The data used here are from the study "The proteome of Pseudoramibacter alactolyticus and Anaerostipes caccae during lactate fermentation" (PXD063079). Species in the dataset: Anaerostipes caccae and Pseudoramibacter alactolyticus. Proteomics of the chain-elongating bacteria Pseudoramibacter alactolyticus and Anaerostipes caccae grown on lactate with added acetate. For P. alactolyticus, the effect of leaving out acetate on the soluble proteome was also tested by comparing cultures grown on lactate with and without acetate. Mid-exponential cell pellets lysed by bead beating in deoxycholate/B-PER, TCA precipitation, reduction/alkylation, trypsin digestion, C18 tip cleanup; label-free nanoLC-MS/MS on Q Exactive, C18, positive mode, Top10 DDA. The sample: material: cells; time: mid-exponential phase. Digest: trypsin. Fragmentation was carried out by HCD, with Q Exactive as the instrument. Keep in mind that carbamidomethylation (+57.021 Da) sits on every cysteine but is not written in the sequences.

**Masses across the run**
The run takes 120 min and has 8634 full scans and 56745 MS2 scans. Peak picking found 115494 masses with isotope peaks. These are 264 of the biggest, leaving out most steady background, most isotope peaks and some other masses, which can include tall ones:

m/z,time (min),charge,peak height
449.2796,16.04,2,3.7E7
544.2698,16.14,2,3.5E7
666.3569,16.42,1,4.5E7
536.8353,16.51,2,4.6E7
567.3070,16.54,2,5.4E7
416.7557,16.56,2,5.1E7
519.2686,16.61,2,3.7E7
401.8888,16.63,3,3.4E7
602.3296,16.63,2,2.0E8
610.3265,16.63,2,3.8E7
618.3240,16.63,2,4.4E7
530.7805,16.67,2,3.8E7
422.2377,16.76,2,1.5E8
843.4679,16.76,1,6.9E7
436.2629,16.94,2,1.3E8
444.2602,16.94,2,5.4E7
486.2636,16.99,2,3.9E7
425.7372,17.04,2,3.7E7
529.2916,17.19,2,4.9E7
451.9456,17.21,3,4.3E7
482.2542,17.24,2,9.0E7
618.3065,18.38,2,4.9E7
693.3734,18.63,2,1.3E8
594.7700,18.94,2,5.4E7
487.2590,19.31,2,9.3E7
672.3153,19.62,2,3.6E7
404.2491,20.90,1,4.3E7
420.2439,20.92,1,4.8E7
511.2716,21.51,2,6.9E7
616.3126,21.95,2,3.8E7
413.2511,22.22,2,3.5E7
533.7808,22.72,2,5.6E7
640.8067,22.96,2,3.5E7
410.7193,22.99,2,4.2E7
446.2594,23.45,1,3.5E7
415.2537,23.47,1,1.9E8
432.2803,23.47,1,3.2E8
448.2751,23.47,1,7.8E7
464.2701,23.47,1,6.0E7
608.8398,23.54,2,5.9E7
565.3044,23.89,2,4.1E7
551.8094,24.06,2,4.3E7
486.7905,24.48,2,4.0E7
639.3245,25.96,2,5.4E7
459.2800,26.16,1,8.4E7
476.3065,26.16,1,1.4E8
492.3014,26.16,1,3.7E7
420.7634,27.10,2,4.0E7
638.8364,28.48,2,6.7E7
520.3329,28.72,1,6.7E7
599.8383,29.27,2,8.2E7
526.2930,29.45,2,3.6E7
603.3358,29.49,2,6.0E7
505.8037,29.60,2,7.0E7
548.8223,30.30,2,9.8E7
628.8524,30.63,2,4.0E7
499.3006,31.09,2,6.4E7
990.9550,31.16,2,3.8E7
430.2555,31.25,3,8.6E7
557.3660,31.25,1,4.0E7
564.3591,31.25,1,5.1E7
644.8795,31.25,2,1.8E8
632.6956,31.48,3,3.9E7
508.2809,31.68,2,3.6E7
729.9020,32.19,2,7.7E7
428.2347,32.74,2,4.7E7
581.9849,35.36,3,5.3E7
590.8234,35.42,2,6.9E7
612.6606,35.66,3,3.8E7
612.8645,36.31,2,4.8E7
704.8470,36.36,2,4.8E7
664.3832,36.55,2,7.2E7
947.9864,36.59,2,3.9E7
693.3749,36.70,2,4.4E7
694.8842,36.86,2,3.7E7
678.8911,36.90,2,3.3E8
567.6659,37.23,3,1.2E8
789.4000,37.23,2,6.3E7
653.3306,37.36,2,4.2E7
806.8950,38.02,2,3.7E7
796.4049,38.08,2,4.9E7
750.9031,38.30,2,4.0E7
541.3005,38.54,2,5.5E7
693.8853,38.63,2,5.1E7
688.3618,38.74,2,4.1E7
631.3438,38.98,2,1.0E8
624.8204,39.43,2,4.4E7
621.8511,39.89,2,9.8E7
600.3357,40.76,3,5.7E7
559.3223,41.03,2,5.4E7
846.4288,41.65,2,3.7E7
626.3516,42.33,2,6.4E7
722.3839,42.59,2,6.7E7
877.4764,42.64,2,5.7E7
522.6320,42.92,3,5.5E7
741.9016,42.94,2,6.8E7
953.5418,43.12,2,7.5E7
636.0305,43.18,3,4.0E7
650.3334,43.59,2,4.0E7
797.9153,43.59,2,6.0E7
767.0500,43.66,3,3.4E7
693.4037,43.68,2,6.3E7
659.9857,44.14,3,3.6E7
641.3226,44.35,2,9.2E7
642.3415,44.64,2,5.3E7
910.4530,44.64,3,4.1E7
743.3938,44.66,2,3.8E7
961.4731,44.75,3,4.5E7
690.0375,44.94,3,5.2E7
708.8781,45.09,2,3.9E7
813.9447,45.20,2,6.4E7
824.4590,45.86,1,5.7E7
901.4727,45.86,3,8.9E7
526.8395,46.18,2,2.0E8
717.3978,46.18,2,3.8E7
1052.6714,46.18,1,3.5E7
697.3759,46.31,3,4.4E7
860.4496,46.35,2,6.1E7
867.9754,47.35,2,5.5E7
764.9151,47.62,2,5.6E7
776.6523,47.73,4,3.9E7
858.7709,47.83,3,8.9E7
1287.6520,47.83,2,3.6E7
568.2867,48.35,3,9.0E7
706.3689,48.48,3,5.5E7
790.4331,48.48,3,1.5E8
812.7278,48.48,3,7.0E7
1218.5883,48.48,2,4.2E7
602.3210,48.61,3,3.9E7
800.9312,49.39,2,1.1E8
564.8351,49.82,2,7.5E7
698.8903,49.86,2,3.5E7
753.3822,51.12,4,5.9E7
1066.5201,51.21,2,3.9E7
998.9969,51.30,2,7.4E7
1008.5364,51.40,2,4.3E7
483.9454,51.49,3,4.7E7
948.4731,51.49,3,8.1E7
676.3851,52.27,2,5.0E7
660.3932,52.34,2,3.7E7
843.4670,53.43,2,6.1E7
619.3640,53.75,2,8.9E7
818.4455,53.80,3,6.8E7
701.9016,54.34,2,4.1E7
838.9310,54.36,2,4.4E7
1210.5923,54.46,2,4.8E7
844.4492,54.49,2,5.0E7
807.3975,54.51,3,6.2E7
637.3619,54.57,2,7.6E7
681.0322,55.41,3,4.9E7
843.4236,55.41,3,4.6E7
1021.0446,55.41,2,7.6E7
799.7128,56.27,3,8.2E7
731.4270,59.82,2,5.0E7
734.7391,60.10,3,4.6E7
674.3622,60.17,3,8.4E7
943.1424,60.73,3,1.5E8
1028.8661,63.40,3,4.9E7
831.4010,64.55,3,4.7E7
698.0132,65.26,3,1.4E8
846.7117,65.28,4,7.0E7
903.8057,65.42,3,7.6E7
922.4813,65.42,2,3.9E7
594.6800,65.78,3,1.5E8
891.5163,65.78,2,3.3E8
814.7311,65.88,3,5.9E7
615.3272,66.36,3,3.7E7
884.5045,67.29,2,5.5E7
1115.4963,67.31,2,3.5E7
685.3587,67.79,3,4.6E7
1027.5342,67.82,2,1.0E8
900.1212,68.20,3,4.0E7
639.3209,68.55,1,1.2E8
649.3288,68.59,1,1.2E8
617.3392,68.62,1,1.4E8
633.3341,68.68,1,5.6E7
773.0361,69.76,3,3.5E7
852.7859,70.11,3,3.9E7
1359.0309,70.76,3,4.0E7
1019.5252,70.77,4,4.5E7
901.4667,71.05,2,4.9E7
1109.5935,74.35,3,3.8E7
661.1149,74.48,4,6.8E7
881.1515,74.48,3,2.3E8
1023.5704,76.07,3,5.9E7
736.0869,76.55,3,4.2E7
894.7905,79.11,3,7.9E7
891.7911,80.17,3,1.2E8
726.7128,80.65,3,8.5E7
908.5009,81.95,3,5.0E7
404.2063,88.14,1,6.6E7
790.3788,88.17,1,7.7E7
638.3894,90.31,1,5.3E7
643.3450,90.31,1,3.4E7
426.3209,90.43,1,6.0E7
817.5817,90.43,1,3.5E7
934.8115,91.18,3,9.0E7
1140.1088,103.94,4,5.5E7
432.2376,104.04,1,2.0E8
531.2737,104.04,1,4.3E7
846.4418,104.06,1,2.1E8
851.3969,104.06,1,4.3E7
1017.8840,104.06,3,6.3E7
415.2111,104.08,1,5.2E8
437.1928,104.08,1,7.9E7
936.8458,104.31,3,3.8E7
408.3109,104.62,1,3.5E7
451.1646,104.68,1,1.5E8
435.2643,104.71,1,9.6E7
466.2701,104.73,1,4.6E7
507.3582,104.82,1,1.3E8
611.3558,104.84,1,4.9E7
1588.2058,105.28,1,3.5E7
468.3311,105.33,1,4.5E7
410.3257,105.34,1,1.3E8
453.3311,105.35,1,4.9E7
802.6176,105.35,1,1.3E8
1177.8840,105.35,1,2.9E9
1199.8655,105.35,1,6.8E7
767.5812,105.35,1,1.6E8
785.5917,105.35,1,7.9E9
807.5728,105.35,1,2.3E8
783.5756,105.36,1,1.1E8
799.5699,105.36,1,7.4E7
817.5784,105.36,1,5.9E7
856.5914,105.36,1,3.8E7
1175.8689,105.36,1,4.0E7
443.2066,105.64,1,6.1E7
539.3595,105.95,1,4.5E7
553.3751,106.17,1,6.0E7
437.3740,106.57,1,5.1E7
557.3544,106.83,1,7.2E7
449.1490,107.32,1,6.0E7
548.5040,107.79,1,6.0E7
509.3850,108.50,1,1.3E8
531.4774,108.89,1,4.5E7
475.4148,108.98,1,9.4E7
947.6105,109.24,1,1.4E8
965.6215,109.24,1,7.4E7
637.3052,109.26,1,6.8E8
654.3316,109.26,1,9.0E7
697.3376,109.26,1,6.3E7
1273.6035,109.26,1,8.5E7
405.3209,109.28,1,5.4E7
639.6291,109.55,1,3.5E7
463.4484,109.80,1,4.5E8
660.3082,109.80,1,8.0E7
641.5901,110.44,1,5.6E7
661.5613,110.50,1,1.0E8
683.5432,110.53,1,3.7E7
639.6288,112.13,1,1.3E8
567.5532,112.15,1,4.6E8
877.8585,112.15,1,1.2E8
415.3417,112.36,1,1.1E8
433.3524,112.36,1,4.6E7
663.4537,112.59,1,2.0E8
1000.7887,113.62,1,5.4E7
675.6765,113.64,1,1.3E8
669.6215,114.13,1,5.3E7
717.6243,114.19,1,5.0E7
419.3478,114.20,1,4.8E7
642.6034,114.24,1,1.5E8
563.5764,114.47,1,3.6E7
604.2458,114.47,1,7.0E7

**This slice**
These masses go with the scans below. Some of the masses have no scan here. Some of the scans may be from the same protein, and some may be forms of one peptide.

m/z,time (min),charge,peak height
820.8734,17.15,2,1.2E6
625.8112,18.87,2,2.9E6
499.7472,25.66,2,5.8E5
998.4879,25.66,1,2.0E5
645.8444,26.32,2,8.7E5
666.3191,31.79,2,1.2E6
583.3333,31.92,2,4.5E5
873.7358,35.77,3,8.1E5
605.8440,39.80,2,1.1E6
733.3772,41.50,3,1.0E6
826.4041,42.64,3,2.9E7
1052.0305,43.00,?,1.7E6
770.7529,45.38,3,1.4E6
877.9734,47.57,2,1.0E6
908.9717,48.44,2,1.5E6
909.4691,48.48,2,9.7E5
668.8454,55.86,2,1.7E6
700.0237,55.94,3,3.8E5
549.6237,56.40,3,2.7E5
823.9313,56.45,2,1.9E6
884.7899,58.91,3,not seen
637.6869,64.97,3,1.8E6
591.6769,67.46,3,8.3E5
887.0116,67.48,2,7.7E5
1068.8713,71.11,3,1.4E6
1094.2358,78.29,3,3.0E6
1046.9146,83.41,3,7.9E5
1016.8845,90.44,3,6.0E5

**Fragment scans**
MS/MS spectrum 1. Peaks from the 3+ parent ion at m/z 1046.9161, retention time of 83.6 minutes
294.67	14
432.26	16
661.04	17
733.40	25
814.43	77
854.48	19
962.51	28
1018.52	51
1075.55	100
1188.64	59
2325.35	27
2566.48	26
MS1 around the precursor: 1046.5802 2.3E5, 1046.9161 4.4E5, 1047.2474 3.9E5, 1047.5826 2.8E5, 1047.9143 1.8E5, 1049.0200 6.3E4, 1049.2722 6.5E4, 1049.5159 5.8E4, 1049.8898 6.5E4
First choice: LLATGDLGIGNTTPSAAILAVIGGFPVADVTGR isolated at M+1 - low, 60%
What each peak is:
294.67	14	?
432.26	16	y4
661.04	17	?
733.40	25	?
814.43	77	y8
854.48	19	b9
962.51	28	?
1018.52	51	y10
1075.55	100	y11
1188.64	59	y12
2325.35	27	?
2566.48	26	?

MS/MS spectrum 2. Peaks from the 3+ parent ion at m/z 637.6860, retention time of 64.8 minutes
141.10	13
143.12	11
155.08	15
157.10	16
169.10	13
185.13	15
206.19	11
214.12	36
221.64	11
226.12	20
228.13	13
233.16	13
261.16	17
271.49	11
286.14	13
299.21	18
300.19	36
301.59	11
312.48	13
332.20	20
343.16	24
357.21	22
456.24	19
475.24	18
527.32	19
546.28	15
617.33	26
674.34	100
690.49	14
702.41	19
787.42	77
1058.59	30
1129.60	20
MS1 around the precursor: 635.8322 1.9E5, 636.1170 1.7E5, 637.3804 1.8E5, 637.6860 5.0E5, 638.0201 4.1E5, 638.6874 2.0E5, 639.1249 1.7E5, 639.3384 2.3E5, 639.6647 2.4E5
First choice: VGGLDIGGIAGTILGAAYHR - high, 90%
What each peak is:
141.10	13	?
143.12	11	?
155.08	15	?
157.10	16	b2
169.10	13	?
185.13	15	internal IA
206.19	11	?
214.12	36	b3
221.64	11	?
226.12	20	?
228.13	13	internal GGL
233.16	13	?
261.16	17	?
271.49	11	?
286.14	13	internal GLD
299.21	18	?
300.19	36	?
301.59	11	?
312.48	13	?
332.20	20	?
343.16	24	internal GGLD
357.21	22	?
456.24	19	?
475.24	18	y3
527.32	19	?
546.28	15	y4
617.33	26	?
674.34	100	y6
690.49	14	?
702.41	19	?
787.42	77	y7
1058.59	30	?
1129.60	20	y11

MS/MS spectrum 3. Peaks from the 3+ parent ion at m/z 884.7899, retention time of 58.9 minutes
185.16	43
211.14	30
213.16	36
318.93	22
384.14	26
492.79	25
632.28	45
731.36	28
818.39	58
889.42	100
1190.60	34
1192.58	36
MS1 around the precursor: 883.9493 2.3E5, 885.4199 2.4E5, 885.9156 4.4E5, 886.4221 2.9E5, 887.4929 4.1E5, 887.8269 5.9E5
First choice: VICLDKLTYAGNLSTLASVMDNPR isolated at M+1 - high, 85%
What each peak is:
185.16	43	a2
211.14	30	?
213.16	36	b2
318.93	22	?
384.14	26	?
492.79	25	?
632.28	45	y5
731.36	28	y6
818.39	58	y7
889.42	100	y8
1190.60	34	y11
1192.58	36	?

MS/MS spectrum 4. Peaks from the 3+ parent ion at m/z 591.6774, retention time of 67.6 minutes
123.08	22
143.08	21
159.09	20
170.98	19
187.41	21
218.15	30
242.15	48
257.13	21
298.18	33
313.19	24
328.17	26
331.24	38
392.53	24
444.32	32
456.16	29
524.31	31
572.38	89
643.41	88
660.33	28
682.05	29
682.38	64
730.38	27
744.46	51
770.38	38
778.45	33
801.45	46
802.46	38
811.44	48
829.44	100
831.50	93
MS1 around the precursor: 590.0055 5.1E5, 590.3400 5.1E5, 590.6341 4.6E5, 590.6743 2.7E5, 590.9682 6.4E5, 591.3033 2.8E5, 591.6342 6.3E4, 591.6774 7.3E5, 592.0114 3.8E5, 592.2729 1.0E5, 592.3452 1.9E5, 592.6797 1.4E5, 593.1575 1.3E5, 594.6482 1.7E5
First choice: TPVLVDGFISTAGALIAK - very high, 99%
What each peak is:
123.08	22	?
143.08	21	?
159.09	20	?
170.98	19	?
187.41	21	?
218.15	30	y2
242.15	48	?
257.13	21	?
298.18	33	b3
313.19	24	internal AGAL
328.17	26	?
331.24	38	y3
392.53	24	?
444.32	32	y4
456.16	29	?
524.31	31	internal PVLVD
572.38	89	y6
643.41	88	y7
660.33	28	?
682.05	29	?
682.38	64	b7
730.38	27	?
744.46	51	y8
770.38	38	?
778.45	33	?
801.45	46	a8
802.46	38	?
811.44	48	b8-H2O
829.44	100	b8
831.50	93	y9

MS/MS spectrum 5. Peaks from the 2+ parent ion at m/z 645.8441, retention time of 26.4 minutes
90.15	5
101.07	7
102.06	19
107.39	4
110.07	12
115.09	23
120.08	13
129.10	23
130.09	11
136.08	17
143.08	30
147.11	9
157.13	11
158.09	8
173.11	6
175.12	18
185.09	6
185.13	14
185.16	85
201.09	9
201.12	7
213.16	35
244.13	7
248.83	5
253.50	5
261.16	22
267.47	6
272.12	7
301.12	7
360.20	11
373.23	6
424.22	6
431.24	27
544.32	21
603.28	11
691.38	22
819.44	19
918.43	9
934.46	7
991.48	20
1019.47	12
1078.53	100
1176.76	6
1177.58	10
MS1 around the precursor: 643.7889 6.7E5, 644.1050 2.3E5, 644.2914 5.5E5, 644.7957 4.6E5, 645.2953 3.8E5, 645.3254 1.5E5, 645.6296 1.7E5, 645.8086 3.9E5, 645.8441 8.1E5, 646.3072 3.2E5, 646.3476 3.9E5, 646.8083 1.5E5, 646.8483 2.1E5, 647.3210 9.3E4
First choice: IVSGDQFIAGGAR - very high, 99%
What each peak is:
90.15	5	?
101.07	7	Imm-Q
102.06	19	?
107.39	4	?
110.07	12	?
115.09	23	?
120.08	13	Imm-F
129.10	23	?
130.09	11	?
136.08	17	?
143.08	30	?
147.11	9	?
157.13	11	internal IA-CO
158.09	8	y1-NH3
173.11	6	?
175.12	18	y1
185.09	6	?
185.13	14	internal IA
185.16	85	a2
201.09	9	?
201.12	7	?
213.16	35	b2
244.13	7	internal VSG
248.83	5	?
253.50	5	?
261.16	22	?
267.47	6	?
272.12	7	?
301.12	7	internal GDQ
360.20	11	y4
373.23	6	?
424.22	6	?
431.24	27	y5
544.32	21	y6
603.28	11	?
691.38	22	y7
819.44	19	y8
918.43	9	?
934.46	7	?
991.48	20	y10
1019.47	12	?
1078.53	100	y11
1176.76	6	?
1177.58	10	y12

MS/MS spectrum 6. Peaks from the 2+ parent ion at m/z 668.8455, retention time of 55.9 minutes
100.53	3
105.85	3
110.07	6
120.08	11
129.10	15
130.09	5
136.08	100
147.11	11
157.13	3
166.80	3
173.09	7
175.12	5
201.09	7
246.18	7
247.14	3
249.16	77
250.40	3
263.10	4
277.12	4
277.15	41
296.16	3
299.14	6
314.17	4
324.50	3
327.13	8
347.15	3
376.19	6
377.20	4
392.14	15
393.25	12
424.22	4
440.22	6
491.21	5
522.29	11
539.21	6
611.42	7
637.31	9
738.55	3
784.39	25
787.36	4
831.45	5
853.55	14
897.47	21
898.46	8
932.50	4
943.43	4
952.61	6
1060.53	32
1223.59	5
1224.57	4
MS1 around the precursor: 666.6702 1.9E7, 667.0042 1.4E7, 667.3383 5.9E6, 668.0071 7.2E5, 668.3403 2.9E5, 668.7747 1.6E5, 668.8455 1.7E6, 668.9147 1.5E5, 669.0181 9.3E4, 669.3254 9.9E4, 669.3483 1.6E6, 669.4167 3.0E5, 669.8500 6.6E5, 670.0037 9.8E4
First choice: IYYLFDEFVK - very high, 99%
What each peak is:
100.53	3	?
105.85	3	?
110.07	6	?
120.08	11	Imm-F
129.10	15	y1-H2O
130.09	5	y1-NH3
136.08	100	Imm-Y
147.11	11	y1
157.13	3	?
166.80	3	?
173.09	7	?
175.12	5	?
201.09	7	?
246.18	7	y2
247.14	3	internal FV
249.16	77	a2
250.40	3	?
263.10	4	internal FD
277.12	4	?
277.15	41	b2
296.16	3	?
299.14	6	internal YY-CO
314.17	4	?
324.50	3	?
327.13	8	internal YY
347.15	3	?
376.19	6	internal LFD
377.20	4	?
392.14	15	internal FDE
393.25	12	y3
424.22	4	internal YLF
440.22	6	b3
491.21	5	internal DEFV
522.29	11	y4
539.21	6	internal FDEF
611.42	7	?
637.31	9	y5
738.55	3	?
784.39	25	y6
787.36	4	?
831.45	5	?
853.55	14	?
897.47	21	y7
898.46	8	?
932.50	4	?
943.43	4	?
952.61	6	?
1060.53	32	y8
1223.59	5	y9
1224.57	4	?

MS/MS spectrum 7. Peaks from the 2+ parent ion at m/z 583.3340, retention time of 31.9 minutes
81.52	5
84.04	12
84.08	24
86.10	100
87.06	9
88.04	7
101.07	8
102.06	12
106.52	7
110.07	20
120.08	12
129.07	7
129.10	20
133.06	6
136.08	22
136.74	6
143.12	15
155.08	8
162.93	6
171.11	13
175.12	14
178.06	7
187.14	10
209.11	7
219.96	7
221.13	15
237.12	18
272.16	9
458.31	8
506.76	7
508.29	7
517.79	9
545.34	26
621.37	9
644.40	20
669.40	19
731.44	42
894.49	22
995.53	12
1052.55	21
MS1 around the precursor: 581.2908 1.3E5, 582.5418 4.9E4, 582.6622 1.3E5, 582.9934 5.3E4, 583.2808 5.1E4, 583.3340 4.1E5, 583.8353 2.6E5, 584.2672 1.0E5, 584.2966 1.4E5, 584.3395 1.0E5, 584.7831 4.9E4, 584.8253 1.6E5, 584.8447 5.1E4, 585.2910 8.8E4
First choice: IGTYSVSVLAR - very high, 99%
What each peak is:
81.52	5	?
84.04	12	?
84.08	24	?
86.10	100	Imm-L/I
87.06	9	?
88.04	7	?
101.07	8	?
102.06	12	?
106.52	7	?
110.07	20	?
120.08	12	?
129.07	7	?
129.10	20	?
133.06	6	?
136.08	22	Imm-Y
136.74	6	?
143.12	15	a2
155.08	8	?
162.93	6	?
171.11	13	b2
175.12	14	y1
178.06	7	?
187.14	10	?
209.11	7	?
219.96	7	?
221.13	15	?
237.12	18	?
272.16	9	b3
458.31	8	y4
506.76	7	?
508.29	7	?
517.79	9	y10-H2O²⁺
545.34	26	y5
621.37	9	?
644.40	20	y6
669.40	19	?
731.44	42	y7
894.49	22	y8
995.53	12	?
1052.55	21	?

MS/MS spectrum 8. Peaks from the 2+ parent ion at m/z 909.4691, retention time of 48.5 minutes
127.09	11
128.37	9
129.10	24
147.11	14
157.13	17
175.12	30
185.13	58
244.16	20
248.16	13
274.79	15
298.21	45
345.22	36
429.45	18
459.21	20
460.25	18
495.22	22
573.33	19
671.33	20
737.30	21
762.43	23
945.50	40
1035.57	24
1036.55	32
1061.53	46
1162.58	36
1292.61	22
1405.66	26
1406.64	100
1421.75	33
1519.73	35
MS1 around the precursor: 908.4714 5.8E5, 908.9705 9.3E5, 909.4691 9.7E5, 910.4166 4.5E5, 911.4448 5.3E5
First choice: LAILDETDSGLDIDAVR isolated at M+2 - very high, 99%
What each peak is:
127.09	11	?
128.37	9	?
129.10	24	?
147.11	14	?
157.13	17	a2
175.12	30	y1
185.13	58	b2
244.16	20	?
248.16	13	?
274.79	15	?
298.21	45	b3
345.22	36	y3
429.45	18	?
459.21	20	internal LDET
460.25	18	y4
495.22	22	?
573.33	19	y5
671.33	20	y6-NH3
737.30	21	?
762.43	23	?
945.50	40	y9
1035.57	24	?
1036.55	32	?
1061.53	46	?
1162.58	36	?
1292.61	22	?
1405.66	26	y13
1406.64	100	?
1421.75	33	?
1519.73	35	?

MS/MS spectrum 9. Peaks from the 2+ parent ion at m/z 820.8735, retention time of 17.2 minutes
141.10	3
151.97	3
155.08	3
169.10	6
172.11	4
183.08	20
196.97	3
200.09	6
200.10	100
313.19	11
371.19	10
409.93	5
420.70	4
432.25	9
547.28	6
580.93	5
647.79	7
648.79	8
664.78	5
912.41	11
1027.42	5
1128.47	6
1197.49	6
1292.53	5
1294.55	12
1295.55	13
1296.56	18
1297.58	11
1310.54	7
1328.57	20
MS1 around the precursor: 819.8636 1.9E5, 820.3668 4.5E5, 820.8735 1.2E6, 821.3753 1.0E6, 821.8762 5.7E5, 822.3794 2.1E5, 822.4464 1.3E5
First choice: none found

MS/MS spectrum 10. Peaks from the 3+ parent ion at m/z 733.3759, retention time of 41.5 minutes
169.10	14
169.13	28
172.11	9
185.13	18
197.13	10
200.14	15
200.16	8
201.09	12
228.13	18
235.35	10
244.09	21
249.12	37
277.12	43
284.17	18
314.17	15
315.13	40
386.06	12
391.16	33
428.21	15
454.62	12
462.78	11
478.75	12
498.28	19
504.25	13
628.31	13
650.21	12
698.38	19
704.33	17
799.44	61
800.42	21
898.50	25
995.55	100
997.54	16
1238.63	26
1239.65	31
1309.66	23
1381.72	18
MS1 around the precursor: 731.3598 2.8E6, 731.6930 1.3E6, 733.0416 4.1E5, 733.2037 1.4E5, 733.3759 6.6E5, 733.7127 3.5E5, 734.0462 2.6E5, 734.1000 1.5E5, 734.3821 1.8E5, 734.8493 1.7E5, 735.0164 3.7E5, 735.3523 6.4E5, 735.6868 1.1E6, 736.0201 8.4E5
First choice: FENLEAIAAGDAPVTTEAIHK isolated at M+1 - very high, 99%
What each peak is:
169.10	14	internal AP
169.13	28	internal PV-CO
172.11	9	?
185.13	18	internal AI
197.13	10	internal PV
200.14	15	internal NL-CO
200.16	8	?
201.09	12	internal EA
228.13	18	internal NL
235.35	10	?
244.09	21	internal EN
249.12	37	a2
277.12	43	b2
284.17	18	y2
314.17	15	internal LEA
315.13	40	internal AAGD
386.06	12	?
391.16	33	b3
428.21	15	internal NLEA
454.62	12	?
462.78	11	?
478.75	12	?
498.28	19	y9²⁺
504.25	13	b4
628.31	13	?
650.21	12	?
698.38	19	y6
704.33	17	b6
799.44	61	y7
800.42	21	?
898.50	25	y8
995.55	100	y9
997.54	16	?
1238.63	26	y12
1239.65	31	?
1309.66	23	y13
1381.72	18	?

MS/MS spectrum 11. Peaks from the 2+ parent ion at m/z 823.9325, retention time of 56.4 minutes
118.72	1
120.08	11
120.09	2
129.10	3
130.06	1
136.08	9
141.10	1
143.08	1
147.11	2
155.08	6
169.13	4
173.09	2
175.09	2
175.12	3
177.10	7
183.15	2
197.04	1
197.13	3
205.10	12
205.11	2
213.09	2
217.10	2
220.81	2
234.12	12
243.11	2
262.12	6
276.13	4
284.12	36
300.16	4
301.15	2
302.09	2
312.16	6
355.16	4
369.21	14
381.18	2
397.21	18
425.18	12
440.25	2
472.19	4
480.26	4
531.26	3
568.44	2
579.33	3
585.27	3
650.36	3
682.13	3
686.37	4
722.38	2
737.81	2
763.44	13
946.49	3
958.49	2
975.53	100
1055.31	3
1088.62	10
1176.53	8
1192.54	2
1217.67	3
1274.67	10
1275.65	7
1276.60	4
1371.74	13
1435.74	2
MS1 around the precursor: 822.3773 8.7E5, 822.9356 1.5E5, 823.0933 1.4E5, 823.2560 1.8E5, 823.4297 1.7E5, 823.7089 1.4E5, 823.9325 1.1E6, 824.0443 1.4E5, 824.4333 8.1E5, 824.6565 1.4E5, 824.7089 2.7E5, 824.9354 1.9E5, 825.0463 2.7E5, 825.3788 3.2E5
First choice: GFAPGEIPDLAVSAFR - very high, 99%
What each peak is:
118.72	1	?
120.08	11	Imm-F
120.09	2	?
129.10	3	?
130.06	1	?
136.08	9	?
141.10	1	?
143.08	1	?
147.11	2	?
155.08	6	internal PG
169.13	4	?
173.09	2	?
175.09	2	?
175.12	3	y1
177.10	7	a2
183.15	2	?
197.04	1	?
197.13	3	?
205.10	12	b2
205.11	2	?
213.09	2	internal PD
217.10	2	?
220.81	2	?
234.12	12	?
243.11	2	?
262.12	6	?
276.13	4	b3
284.12	36	internal PGE
300.16	4	internal GEI
301.15	2	?
302.09	2	?
312.16	6	?
355.16	4	internal APGE
369.21	14	?
381.18	2	?
397.21	18	internal PGEI
425.18	12	?
440.25	2	?
472.19	4	?
480.26	4	y4
531.26	3	?
568.44	2	?
579.33	3	y5
585.27	3	?
650.36	3	y6
682.13	3	?
686.37	4	y13²⁺
722.38	2	?
737.81	2	?
763.44	13	y7
946.49	3	?
958.49	2	y9-NH3
975.53	100	y9
1055.31	3	?
1088.62	10	y10
1176.53	8	?
1192.54	2	?
1217.67	3	y11
1274.67	10	y12
1275.65	7	?
1276.60	4	?
1371.74	13	y13
1435.74	2	?

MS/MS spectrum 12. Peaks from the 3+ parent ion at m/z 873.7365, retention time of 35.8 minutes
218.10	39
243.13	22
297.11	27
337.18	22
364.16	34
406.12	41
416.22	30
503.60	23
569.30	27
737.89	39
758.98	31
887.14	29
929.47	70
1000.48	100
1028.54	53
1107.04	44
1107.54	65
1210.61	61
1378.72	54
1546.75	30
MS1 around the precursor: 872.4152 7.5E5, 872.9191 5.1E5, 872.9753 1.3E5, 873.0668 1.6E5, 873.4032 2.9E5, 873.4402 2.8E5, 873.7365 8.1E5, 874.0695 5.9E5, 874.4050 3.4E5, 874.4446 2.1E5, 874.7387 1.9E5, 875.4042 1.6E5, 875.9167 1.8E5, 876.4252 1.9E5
First choice: NMCPVASN(deam)GNHGPAPIPEEGQWVR isolated at M+1 - low, 45%; else NMCPVASNGN(deam)HGPAPIPEEGQWVR isolated at M+1 - very low, 10%
What each peak is for the first candidate:
218.10	39	a2
243.13	22	?
297.11	27	?
337.18	22	?
364.16	34	?
406.12	41	b3
416.22	30	?
503.60	23	?
569.30	27	?
737.89	39	?
758.98	31	?
887.14	29	?
929.47	70	?
1000.48	100	y8
1028.54	53	?
1107.04	44	y21²⁺
1107.54	65	y21²⁺ 13C
1210.61	61	y10
1378.72	54	y12
1546.75	30	?

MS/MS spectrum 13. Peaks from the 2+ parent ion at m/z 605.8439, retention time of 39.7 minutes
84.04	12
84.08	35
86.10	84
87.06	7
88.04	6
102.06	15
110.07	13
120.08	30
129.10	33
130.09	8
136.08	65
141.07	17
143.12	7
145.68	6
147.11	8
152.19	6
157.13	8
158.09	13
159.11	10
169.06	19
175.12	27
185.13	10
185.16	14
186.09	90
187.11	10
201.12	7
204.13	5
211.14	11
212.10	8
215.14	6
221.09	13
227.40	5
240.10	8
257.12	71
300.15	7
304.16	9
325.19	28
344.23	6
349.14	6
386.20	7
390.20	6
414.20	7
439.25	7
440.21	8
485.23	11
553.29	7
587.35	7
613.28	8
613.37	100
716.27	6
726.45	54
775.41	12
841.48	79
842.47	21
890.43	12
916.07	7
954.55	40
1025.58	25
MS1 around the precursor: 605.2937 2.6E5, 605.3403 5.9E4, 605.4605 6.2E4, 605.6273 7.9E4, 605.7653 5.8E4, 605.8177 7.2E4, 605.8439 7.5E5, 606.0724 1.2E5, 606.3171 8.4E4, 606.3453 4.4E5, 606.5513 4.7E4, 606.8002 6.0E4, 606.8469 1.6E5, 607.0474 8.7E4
First choice: ANALDIPLVER - very high, 99%
What each peak is:
84.04	12	Imm-E-H2O
84.08	35	?
86.10	84	Imm-L/I
87.06	7	Imm-N
88.04	6	Imm-D
102.06	15	Imm-E
110.07	13	?
120.08	30	?
129.10	33	?
130.09	8	?
136.08	65	?
141.07	17	?
143.12	7	?
145.68	6	?
147.11	8	?
152.19	6	?
157.13	8	internal AL-CO
158.09	13	a2
159.11	10	?
169.06	19	b2-NH3
175.12	27	y1
185.13	10	internal AL
185.16	14	?
186.09	90	b2
187.11	10	?
201.12	7	?
204.13	5	?
211.14	11	internal IP
212.10	8	?
215.14	6	?
221.09	13	?
227.40	5	?
240.10	8	b3-NH3
257.12	71	b3
300.15	7	internal ALD
304.16	9	y2
325.19	28	?
344.23	6	?
349.14	6	?
386.20	7	y3-NH3
390.20	6	?
414.20	7	internal NALD
439.25	7	internal LDIP
440.21	8	?
485.23	11	b5
553.29	7	?
587.35	7	?
613.28	8	?
613.37	100	y5
716.27	6	?
726.45	54	y6
775.41	12	?
841.48	79	y7
842.47	21	?
890.43	12	?
916.07	7	?
954.55	40	y8
1025.58	25	?

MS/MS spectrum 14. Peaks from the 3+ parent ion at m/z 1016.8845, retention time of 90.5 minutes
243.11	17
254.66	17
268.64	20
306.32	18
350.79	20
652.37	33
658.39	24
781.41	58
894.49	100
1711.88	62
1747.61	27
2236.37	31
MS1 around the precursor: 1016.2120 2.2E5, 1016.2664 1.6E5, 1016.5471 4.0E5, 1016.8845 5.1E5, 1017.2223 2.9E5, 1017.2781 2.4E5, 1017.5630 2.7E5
First choice: DLCQIAEELLALINDKGLAAILDSGYVK isolated at M+3 - low, 60%
What each peak is:
243.11	17	?
254.66	17	?
268.64	20	y5-NH3²⁺
306.32	18	?
350.79	20	?
652.37	33	?
658.39	24	?
781.41	58	y7
894.49	100	y8
1711.88	62	b15
1747.61	27	?
2236.37	31	?

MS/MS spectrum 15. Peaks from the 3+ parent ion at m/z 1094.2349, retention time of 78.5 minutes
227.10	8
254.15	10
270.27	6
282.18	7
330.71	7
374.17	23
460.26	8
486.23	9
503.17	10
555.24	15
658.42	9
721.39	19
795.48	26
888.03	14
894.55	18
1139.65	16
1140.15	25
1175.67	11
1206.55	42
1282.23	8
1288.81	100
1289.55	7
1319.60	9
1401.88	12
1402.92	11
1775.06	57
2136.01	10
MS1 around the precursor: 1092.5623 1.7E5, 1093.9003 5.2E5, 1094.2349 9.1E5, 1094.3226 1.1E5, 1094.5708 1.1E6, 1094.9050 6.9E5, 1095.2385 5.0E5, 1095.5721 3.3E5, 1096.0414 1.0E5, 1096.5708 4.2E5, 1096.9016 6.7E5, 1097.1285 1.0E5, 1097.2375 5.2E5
First choice: AISDNADEDAPGVSYPEFLPLAIVHTVALVR isolated at M+1 - low, 55%
What each peak is:
227.10	8	internal PE
254.15	10	b3-H2O
270.27	6	?
282.18	7	internal PLA
330.71	7	?
374.17	23	internal PEF
460.26	8	?
486.23	9	?
503.17	10	?
555.24	15	b6-NH3
658.42	9	y6
721.39	19	?
795.48	26	y7
888.03	14	y16²⁺
894.55	18	y8
1139.65	16	y21²⁺
1140.15	25	y21²⁺ 13C
1175.67	11	?
1206.55	42	?
1282.23	8	?
1288.81	100	y12
1289.55	7	?
1319.60	9	?
1401.88	12	?
1402.92	11	?
1775.06	57	y16
2136.01	10	?

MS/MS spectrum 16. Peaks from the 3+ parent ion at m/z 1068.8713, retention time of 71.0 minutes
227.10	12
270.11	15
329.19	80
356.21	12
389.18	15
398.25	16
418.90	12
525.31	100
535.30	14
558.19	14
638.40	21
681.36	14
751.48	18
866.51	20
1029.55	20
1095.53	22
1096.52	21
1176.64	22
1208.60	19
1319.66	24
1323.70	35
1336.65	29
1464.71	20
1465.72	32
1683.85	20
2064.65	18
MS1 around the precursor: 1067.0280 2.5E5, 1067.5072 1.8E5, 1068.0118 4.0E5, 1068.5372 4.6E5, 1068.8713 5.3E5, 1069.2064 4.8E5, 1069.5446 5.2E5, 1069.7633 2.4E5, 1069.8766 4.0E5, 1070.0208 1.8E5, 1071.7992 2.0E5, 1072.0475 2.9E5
First choice: AAIAAHPDAYNLGAQGPDFFFYDLLPVPGR isolated at M+1 - high, 90%
What each peak is:
227.10	12	?
270.11	15	internal GPD
329.19	80	y3
356.21	12	?
389.18	15	?
398.25	16	b5
418.90	12	?
525.31	100	y5
535.30	14	b6
558.19	14	?
638.40	21	y6
681.36	14	?
751.48	18	y7
866.51	20	y8
1029.55	20	?
1095.53	22	b11
1096.52	21	?
1176.64	22	y10
1208.60	19	b12
1319.66	24	b14-NH3
1323.70	35	y11
1336.65	29	b14
1464.71	20	b15
1465.72	32	y27-H2O²⁺
1683.85	20	?
2064.65	18	?

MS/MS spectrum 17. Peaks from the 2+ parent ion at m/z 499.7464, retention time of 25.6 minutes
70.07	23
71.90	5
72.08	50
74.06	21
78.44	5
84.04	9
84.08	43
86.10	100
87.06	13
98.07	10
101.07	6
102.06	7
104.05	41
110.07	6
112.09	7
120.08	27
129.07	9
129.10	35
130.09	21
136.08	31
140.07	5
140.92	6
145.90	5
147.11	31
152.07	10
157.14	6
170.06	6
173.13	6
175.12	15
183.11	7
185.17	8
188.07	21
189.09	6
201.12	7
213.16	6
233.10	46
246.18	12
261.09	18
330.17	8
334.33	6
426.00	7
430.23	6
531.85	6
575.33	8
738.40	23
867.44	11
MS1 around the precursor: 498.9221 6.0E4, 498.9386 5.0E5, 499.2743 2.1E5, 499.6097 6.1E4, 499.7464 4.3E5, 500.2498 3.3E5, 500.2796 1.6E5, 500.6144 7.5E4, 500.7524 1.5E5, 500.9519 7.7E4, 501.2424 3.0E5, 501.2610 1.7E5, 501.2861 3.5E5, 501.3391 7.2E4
First choice: MEYSIEVK - very high, 99%
What each peak is:
70.07	23	?
71.90	5	?
72.08	50	Imm-V
74.06	21	?
78.44	5	?
84.04	9	Imm-E-H2O
84.08	43	Imm-K-NH3
86.10	100	Imm-L/I
87.06	13	?
98.07	10	?
101.07	6	?
102.06	7	Imm-E
104.05	41	Imm-M
110.07	6	?
112.09	7	?
120.08	27	?
129.07	9	?
129.10	35	y1-H2O
130.09	21	y1-NH3
136.08	31	Imm-Y
140.07	5	?
140.92	6	?
145.90	5	?
147.11	31	y1
152.07	10	?
157.14	6	?
170.06	6	?
173.13	6	internal SI-CO
175.12	15	?
183.11	7	internal SI-H2O
185.17	8	?
188.07	21	?
189.09	6	?
201.12	7	internal SI
213.16	6	?
233.10	46	a2
246.18	12	y2
261.09	18	b2
330.17	8	internal SIE
334.33	6	?
426.00	7	?
430.23	6	?
531.85	6	?
575.33	8	y5
738.40	23	y6
867.44	11	y7

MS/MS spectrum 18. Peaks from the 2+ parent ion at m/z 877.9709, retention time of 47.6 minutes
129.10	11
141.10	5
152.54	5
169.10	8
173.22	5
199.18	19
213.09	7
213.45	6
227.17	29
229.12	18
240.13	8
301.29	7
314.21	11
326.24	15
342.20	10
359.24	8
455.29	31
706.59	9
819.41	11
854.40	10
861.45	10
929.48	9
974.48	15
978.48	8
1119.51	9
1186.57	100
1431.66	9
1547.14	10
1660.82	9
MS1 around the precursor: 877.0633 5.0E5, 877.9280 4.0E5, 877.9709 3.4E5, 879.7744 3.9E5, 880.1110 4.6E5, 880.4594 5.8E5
First choice: IIVEIPDGSNIEDIAR isolated at M+1 - high, 90%
What each peak is:
129.10	11	?
141.10	5	?
152.54	5	?
169.10	8	?
173.22	5	?
199.18	19	a2
213.09	7	internal PD
213.45	6	?
227.17	29	b2
229.12	18	internal VE
240.13	8	?
301.29	7	?
314.21	11	?
326.24	15	b3
342.20	10	internal IVE
359.24	8	y3
455.29	31	b4
706.59	9	?
819.41	11	?
854.40	10	?
861.45	10	?
929.48	9	?
974.48	15	y9
978.48	8	?
1119.51	9	?
1186.57	100	y11
1431.66	9	?
1547.14	10	?
1660.82	9	?

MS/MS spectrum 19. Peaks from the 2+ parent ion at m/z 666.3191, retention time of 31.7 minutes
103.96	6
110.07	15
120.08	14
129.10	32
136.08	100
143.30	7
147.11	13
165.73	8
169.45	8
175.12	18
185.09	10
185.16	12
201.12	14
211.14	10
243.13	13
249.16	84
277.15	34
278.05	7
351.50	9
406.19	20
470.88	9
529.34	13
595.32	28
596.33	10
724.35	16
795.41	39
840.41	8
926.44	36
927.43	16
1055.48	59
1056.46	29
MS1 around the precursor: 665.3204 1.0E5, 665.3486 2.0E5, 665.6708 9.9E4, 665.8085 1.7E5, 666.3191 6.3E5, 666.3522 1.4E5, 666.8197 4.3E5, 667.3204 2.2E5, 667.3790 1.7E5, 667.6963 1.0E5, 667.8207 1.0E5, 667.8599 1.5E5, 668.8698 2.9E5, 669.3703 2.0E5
First choice: YLEMAEGYVTR - very high, 99%
What each peak is:
103.96	6	?
110.07	15	?
120.08	14	?
129.10	32	?
136.08	100	Imm-Y
143.30	7	?
147.11	13	?
165.73	8	?
169.45	8	?
175.12	18	y1
185.09	10	?
185.16	12	?
201.12	14	internal VT
211.14	10	?
243.13	13	internal LE
249.16	84	a2
277.15	34	b2
278.05	7	?
351.50	9	?
406.19	20	b3
470.88	9	?
529.34	13	?
595.32	28	y5
596.33	10	?
724.35	16	y6
795.41	39	y7
840.41	8	?
926.44	36	y8
927.43	16	?
1055.48	59	y9
1056.46	29	b9

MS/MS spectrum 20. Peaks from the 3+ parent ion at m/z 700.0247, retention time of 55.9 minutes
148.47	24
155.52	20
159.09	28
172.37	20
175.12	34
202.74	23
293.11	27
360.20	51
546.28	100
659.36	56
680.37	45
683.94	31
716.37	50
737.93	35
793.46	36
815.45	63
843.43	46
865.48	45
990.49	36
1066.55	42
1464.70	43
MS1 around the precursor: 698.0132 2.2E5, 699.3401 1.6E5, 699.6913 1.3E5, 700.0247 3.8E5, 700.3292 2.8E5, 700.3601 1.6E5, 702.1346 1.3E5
First choice: TTHFSGLVFYEGVLWGQR isolated at M+1 - high, 90%
What each peak is:
148.47	24	?
155.52	20	?
159.09	28	Imm-W
172.37	20	?
175.12	34	y1
202.74	23	?
293.11	27	internal YE
360.20	51	y3
546.28	100	y4
659.36	56	y5
680.37	45	?
683.94	31	?
716.37	50	?
737.93	35	?
793.46	36	?
815.45	63	y7
843.43	46	b8
865.48	45	?
990.49	36	b9
1066.55	42	?
1464.70	43	?

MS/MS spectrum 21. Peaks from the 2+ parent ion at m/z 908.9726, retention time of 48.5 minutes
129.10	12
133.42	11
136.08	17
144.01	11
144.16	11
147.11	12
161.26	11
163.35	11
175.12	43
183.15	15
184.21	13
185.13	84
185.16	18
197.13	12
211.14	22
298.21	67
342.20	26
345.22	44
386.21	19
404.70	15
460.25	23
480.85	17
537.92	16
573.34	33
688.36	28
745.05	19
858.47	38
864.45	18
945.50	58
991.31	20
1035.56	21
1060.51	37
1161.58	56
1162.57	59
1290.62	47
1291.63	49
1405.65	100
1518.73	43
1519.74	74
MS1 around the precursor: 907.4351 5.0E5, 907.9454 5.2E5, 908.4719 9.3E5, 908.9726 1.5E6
First choice: LAILDETDSGLDIDAVR isolated at M+1 - very high, 99%
What each peak is:
129.10	12	?
133.42	11	?
136.08	17	?
144.01	11	?
144.16	11	?
147.11	12	?
161.26	11	?
163.35	11	?
175.12	43	y1
183.15	15	?
184.21	13	?
185.13	84	b2
185.16	18	?
197.13	12	?
211.14	22	?
298.21	67	b3
342.20	26	internal ILD
345.22	44	y3
386.21	19	?
404.70	15	?
460.25	23	y4
480.85	17	?
537.92	16	?
573.34	33	y5
688.36	28	y6
745.05	19	?
858.47	38	y8
864.45	18	?
945.50	58	y9
991.31	20	?
1035.56	21	?
1060.51	37	y10
1161.58	56	y11
1162.57	59	y11 13C
1290.62	47	y12
1291.63	49	y12 13C
1405.65	100	y13
1518.73	43	y14
1519.74	74	y14 13C

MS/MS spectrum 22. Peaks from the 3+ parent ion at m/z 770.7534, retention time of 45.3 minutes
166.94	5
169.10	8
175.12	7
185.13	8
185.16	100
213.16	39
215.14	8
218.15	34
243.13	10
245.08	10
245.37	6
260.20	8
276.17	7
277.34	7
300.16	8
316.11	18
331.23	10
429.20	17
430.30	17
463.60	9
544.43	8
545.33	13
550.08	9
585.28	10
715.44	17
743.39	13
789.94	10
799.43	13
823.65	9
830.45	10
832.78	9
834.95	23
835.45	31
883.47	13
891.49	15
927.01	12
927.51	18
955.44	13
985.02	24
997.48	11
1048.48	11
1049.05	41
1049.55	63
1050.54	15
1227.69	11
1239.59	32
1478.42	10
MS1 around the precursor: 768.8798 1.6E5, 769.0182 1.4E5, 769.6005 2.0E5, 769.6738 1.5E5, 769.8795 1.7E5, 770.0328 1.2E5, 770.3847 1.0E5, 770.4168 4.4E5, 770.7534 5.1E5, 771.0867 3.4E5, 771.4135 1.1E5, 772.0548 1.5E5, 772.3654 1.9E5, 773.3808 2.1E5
First choice: VIEDAIALNRPDATDGLDVLAK isolated at M+1 - very high, 99%
What each peak is:
166.94	5	?
169.10	8	?
175.12	7	?
185.13	8	internal AI
185.16	100	a2
213.16	39	b2
215.14	8	internal IE-CO
218.15	34	y2
243.13	10	internal IE
245.08	10	internal ED
245.37	6	?
260.20	8	?
276.17	7	?
277.34	7	?
300.16	8	internal DAI
316.11	18	internal EDA
331.23	10	y3
429.20	17	internal IEDA
430.30	17	y4
463.60	9	?
544.43	8	?
545.33	13	y5
550.08	9	?
585.28	10	?
715.44	17	y7
743.39	13	?
789.94	10	?
799.43	13	y15²⁺
823.65	9	?
830.45	10	y8
832.78	9	?
834.95	23	y16²⁺
835.45	31	y16²⁺ 13C
883.47	13	?
891.49	15	y17²⁺
927.01	12	y18²⁺
927.51	18	y18²⁺ 13C
955.44	13	?
985.02	24	?
997.48	11	?
1048.48	11	?
1049.05	41	y20²⁺
1049.55	63	y20²⁺ 13C
1050.54	15	?
1227.69	11	?
1239.59	32	?
1478.42	10	?

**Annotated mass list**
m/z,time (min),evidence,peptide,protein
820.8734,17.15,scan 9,unknown,-
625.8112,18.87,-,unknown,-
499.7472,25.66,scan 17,MEYSIEVK,NIF system FeS cluster assembly NifU N-terminal domain-containing protein (E6MGP3)
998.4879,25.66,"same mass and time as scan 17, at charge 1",MEYSIEVK,NIF system FeS cluster assembly NifU N-terminal domain-containing protein (E6MGP3)
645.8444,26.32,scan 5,IVSGDQFIAGGAR,mtnN
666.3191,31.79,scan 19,YLEMAEGYVTR,NIF system FeS cluster assembly NifU N-terminal domain-containing protein (E6MGP3)
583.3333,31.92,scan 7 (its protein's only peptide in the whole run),IGTYSVSVLAR,mtnA (rests on one peptide)
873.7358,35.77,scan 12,NMCPVASN(deam)GNHGPAPIPEEGQWVR isolated at M+1 (only a guess),"NIF system FeS cluster assembly NifU N-terminal domain-containing protein (E6MGP3), if the peptide is right"
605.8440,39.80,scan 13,ANALDIPLVER,murC
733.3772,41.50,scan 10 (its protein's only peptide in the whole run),FENLEAIAAGDAPVTTEAIHK isolated at M+1,Phospholipase C/D domain-containing protein (E6MGR7) (rests on one peptide)
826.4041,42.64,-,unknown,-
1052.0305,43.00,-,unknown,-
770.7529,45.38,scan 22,VIEDAIALNRPDATDGLDVLAK isolated at M+1,cobT
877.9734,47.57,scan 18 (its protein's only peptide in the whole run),IIVEIPDGSNIEDIAR isolated at M+1,mltG (rests on one peptide)
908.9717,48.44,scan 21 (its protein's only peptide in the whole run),LAILDETDSGLDIDAVR isolated at M+1,sufC (rests on one peptide)
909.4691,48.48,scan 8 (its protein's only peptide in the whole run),LAILDETDSGLDIDAVR isolated at M+2,sufC (rests on one peptide)
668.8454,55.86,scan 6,IYYLFDEFVK,murC
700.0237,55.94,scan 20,TTHFSGLVFYEGVLWGQR isolated at M+1,mtnN
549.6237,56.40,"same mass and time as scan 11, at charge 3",GFAPGEIPDLAVSAFR,mtnN
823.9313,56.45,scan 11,GFAPGEIPDLAVSAFR,mtnN
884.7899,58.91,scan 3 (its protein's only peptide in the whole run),VICLDKLTYAGNLSTLASVMDNPR isolated at M+1,rfbB (rests on one peptide)
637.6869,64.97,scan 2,VGGLDIGGIAGTILGAAYHR,cobT
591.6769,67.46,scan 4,TPVLVDGFISTAGALIAK,cobT
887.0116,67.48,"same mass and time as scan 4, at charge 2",TPVLVDGFISTAGALIAK,cobT
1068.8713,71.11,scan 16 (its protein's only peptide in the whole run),AAIAAHPDAYNLGAQGPDFFFYDLLPVPGR isolated at M+1,Phospholipase C/D domain-containing protein (E6MGR7) (rests on one peptide)
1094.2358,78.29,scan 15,AISDNADEDAPGVSYPEFLPLAIVHTVALVR isolated at M+1 (uncertain),"mtnN, if the peptide is right"
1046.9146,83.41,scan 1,LLATGDLGIGNTTPSAAILAVIGGFPVADVTGR isolated at M+1 (uncertain),"cobT, if the peptide is right"
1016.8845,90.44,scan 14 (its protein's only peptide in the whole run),DLCQIAEELLALINDKGLAAILDSGYVK isolated at M+3 (uncertain),"Isopentenyl-diphosphate delta-isomerase (B0MFS5), if the peptide is right (rests on one peptide)"

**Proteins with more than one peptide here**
- Scans 2, 4 and 22: 3 peptides of Nicotinate-nucleotide--dimethylbenzimidazole phosphoribosyltransferase (cobT, E6MHU7). These scans cover residues 223-282 of its 357 residues. Scan 1 may belong here too.
- Scans 5, 11 and 20: 3 peptides of adenosylhomocysteine nucleosidase (mtnN, E6MID3). These scans cover residues 64-81, 145-160 and 190-202 of its 280 residues. Scan 15 may belong here too.
- Scans 6 and 13: 2 peptides of UDP-N-acetylmuramate--L-alanine ligase (murC, E6MGN3). These scans cover residues 93-103 and 374-383 of its 480 residues.
- Scans 10 and 16: 2 peptides of Phospholipase C/D domain-containing protein (HMP0721_1200, E6MGR7). These scans cover residues 26-55 and 282-302 of its 338 residues.
- Scans 17 and 19: 2 peptides of NIF system FeS cluster assembly NifU N-terminal domain-containing protein (HMP0721_1176, E6MGP3). These scans cover residues 1-8 and 164-174 of its 230 residues. Scan 12 may belong here too.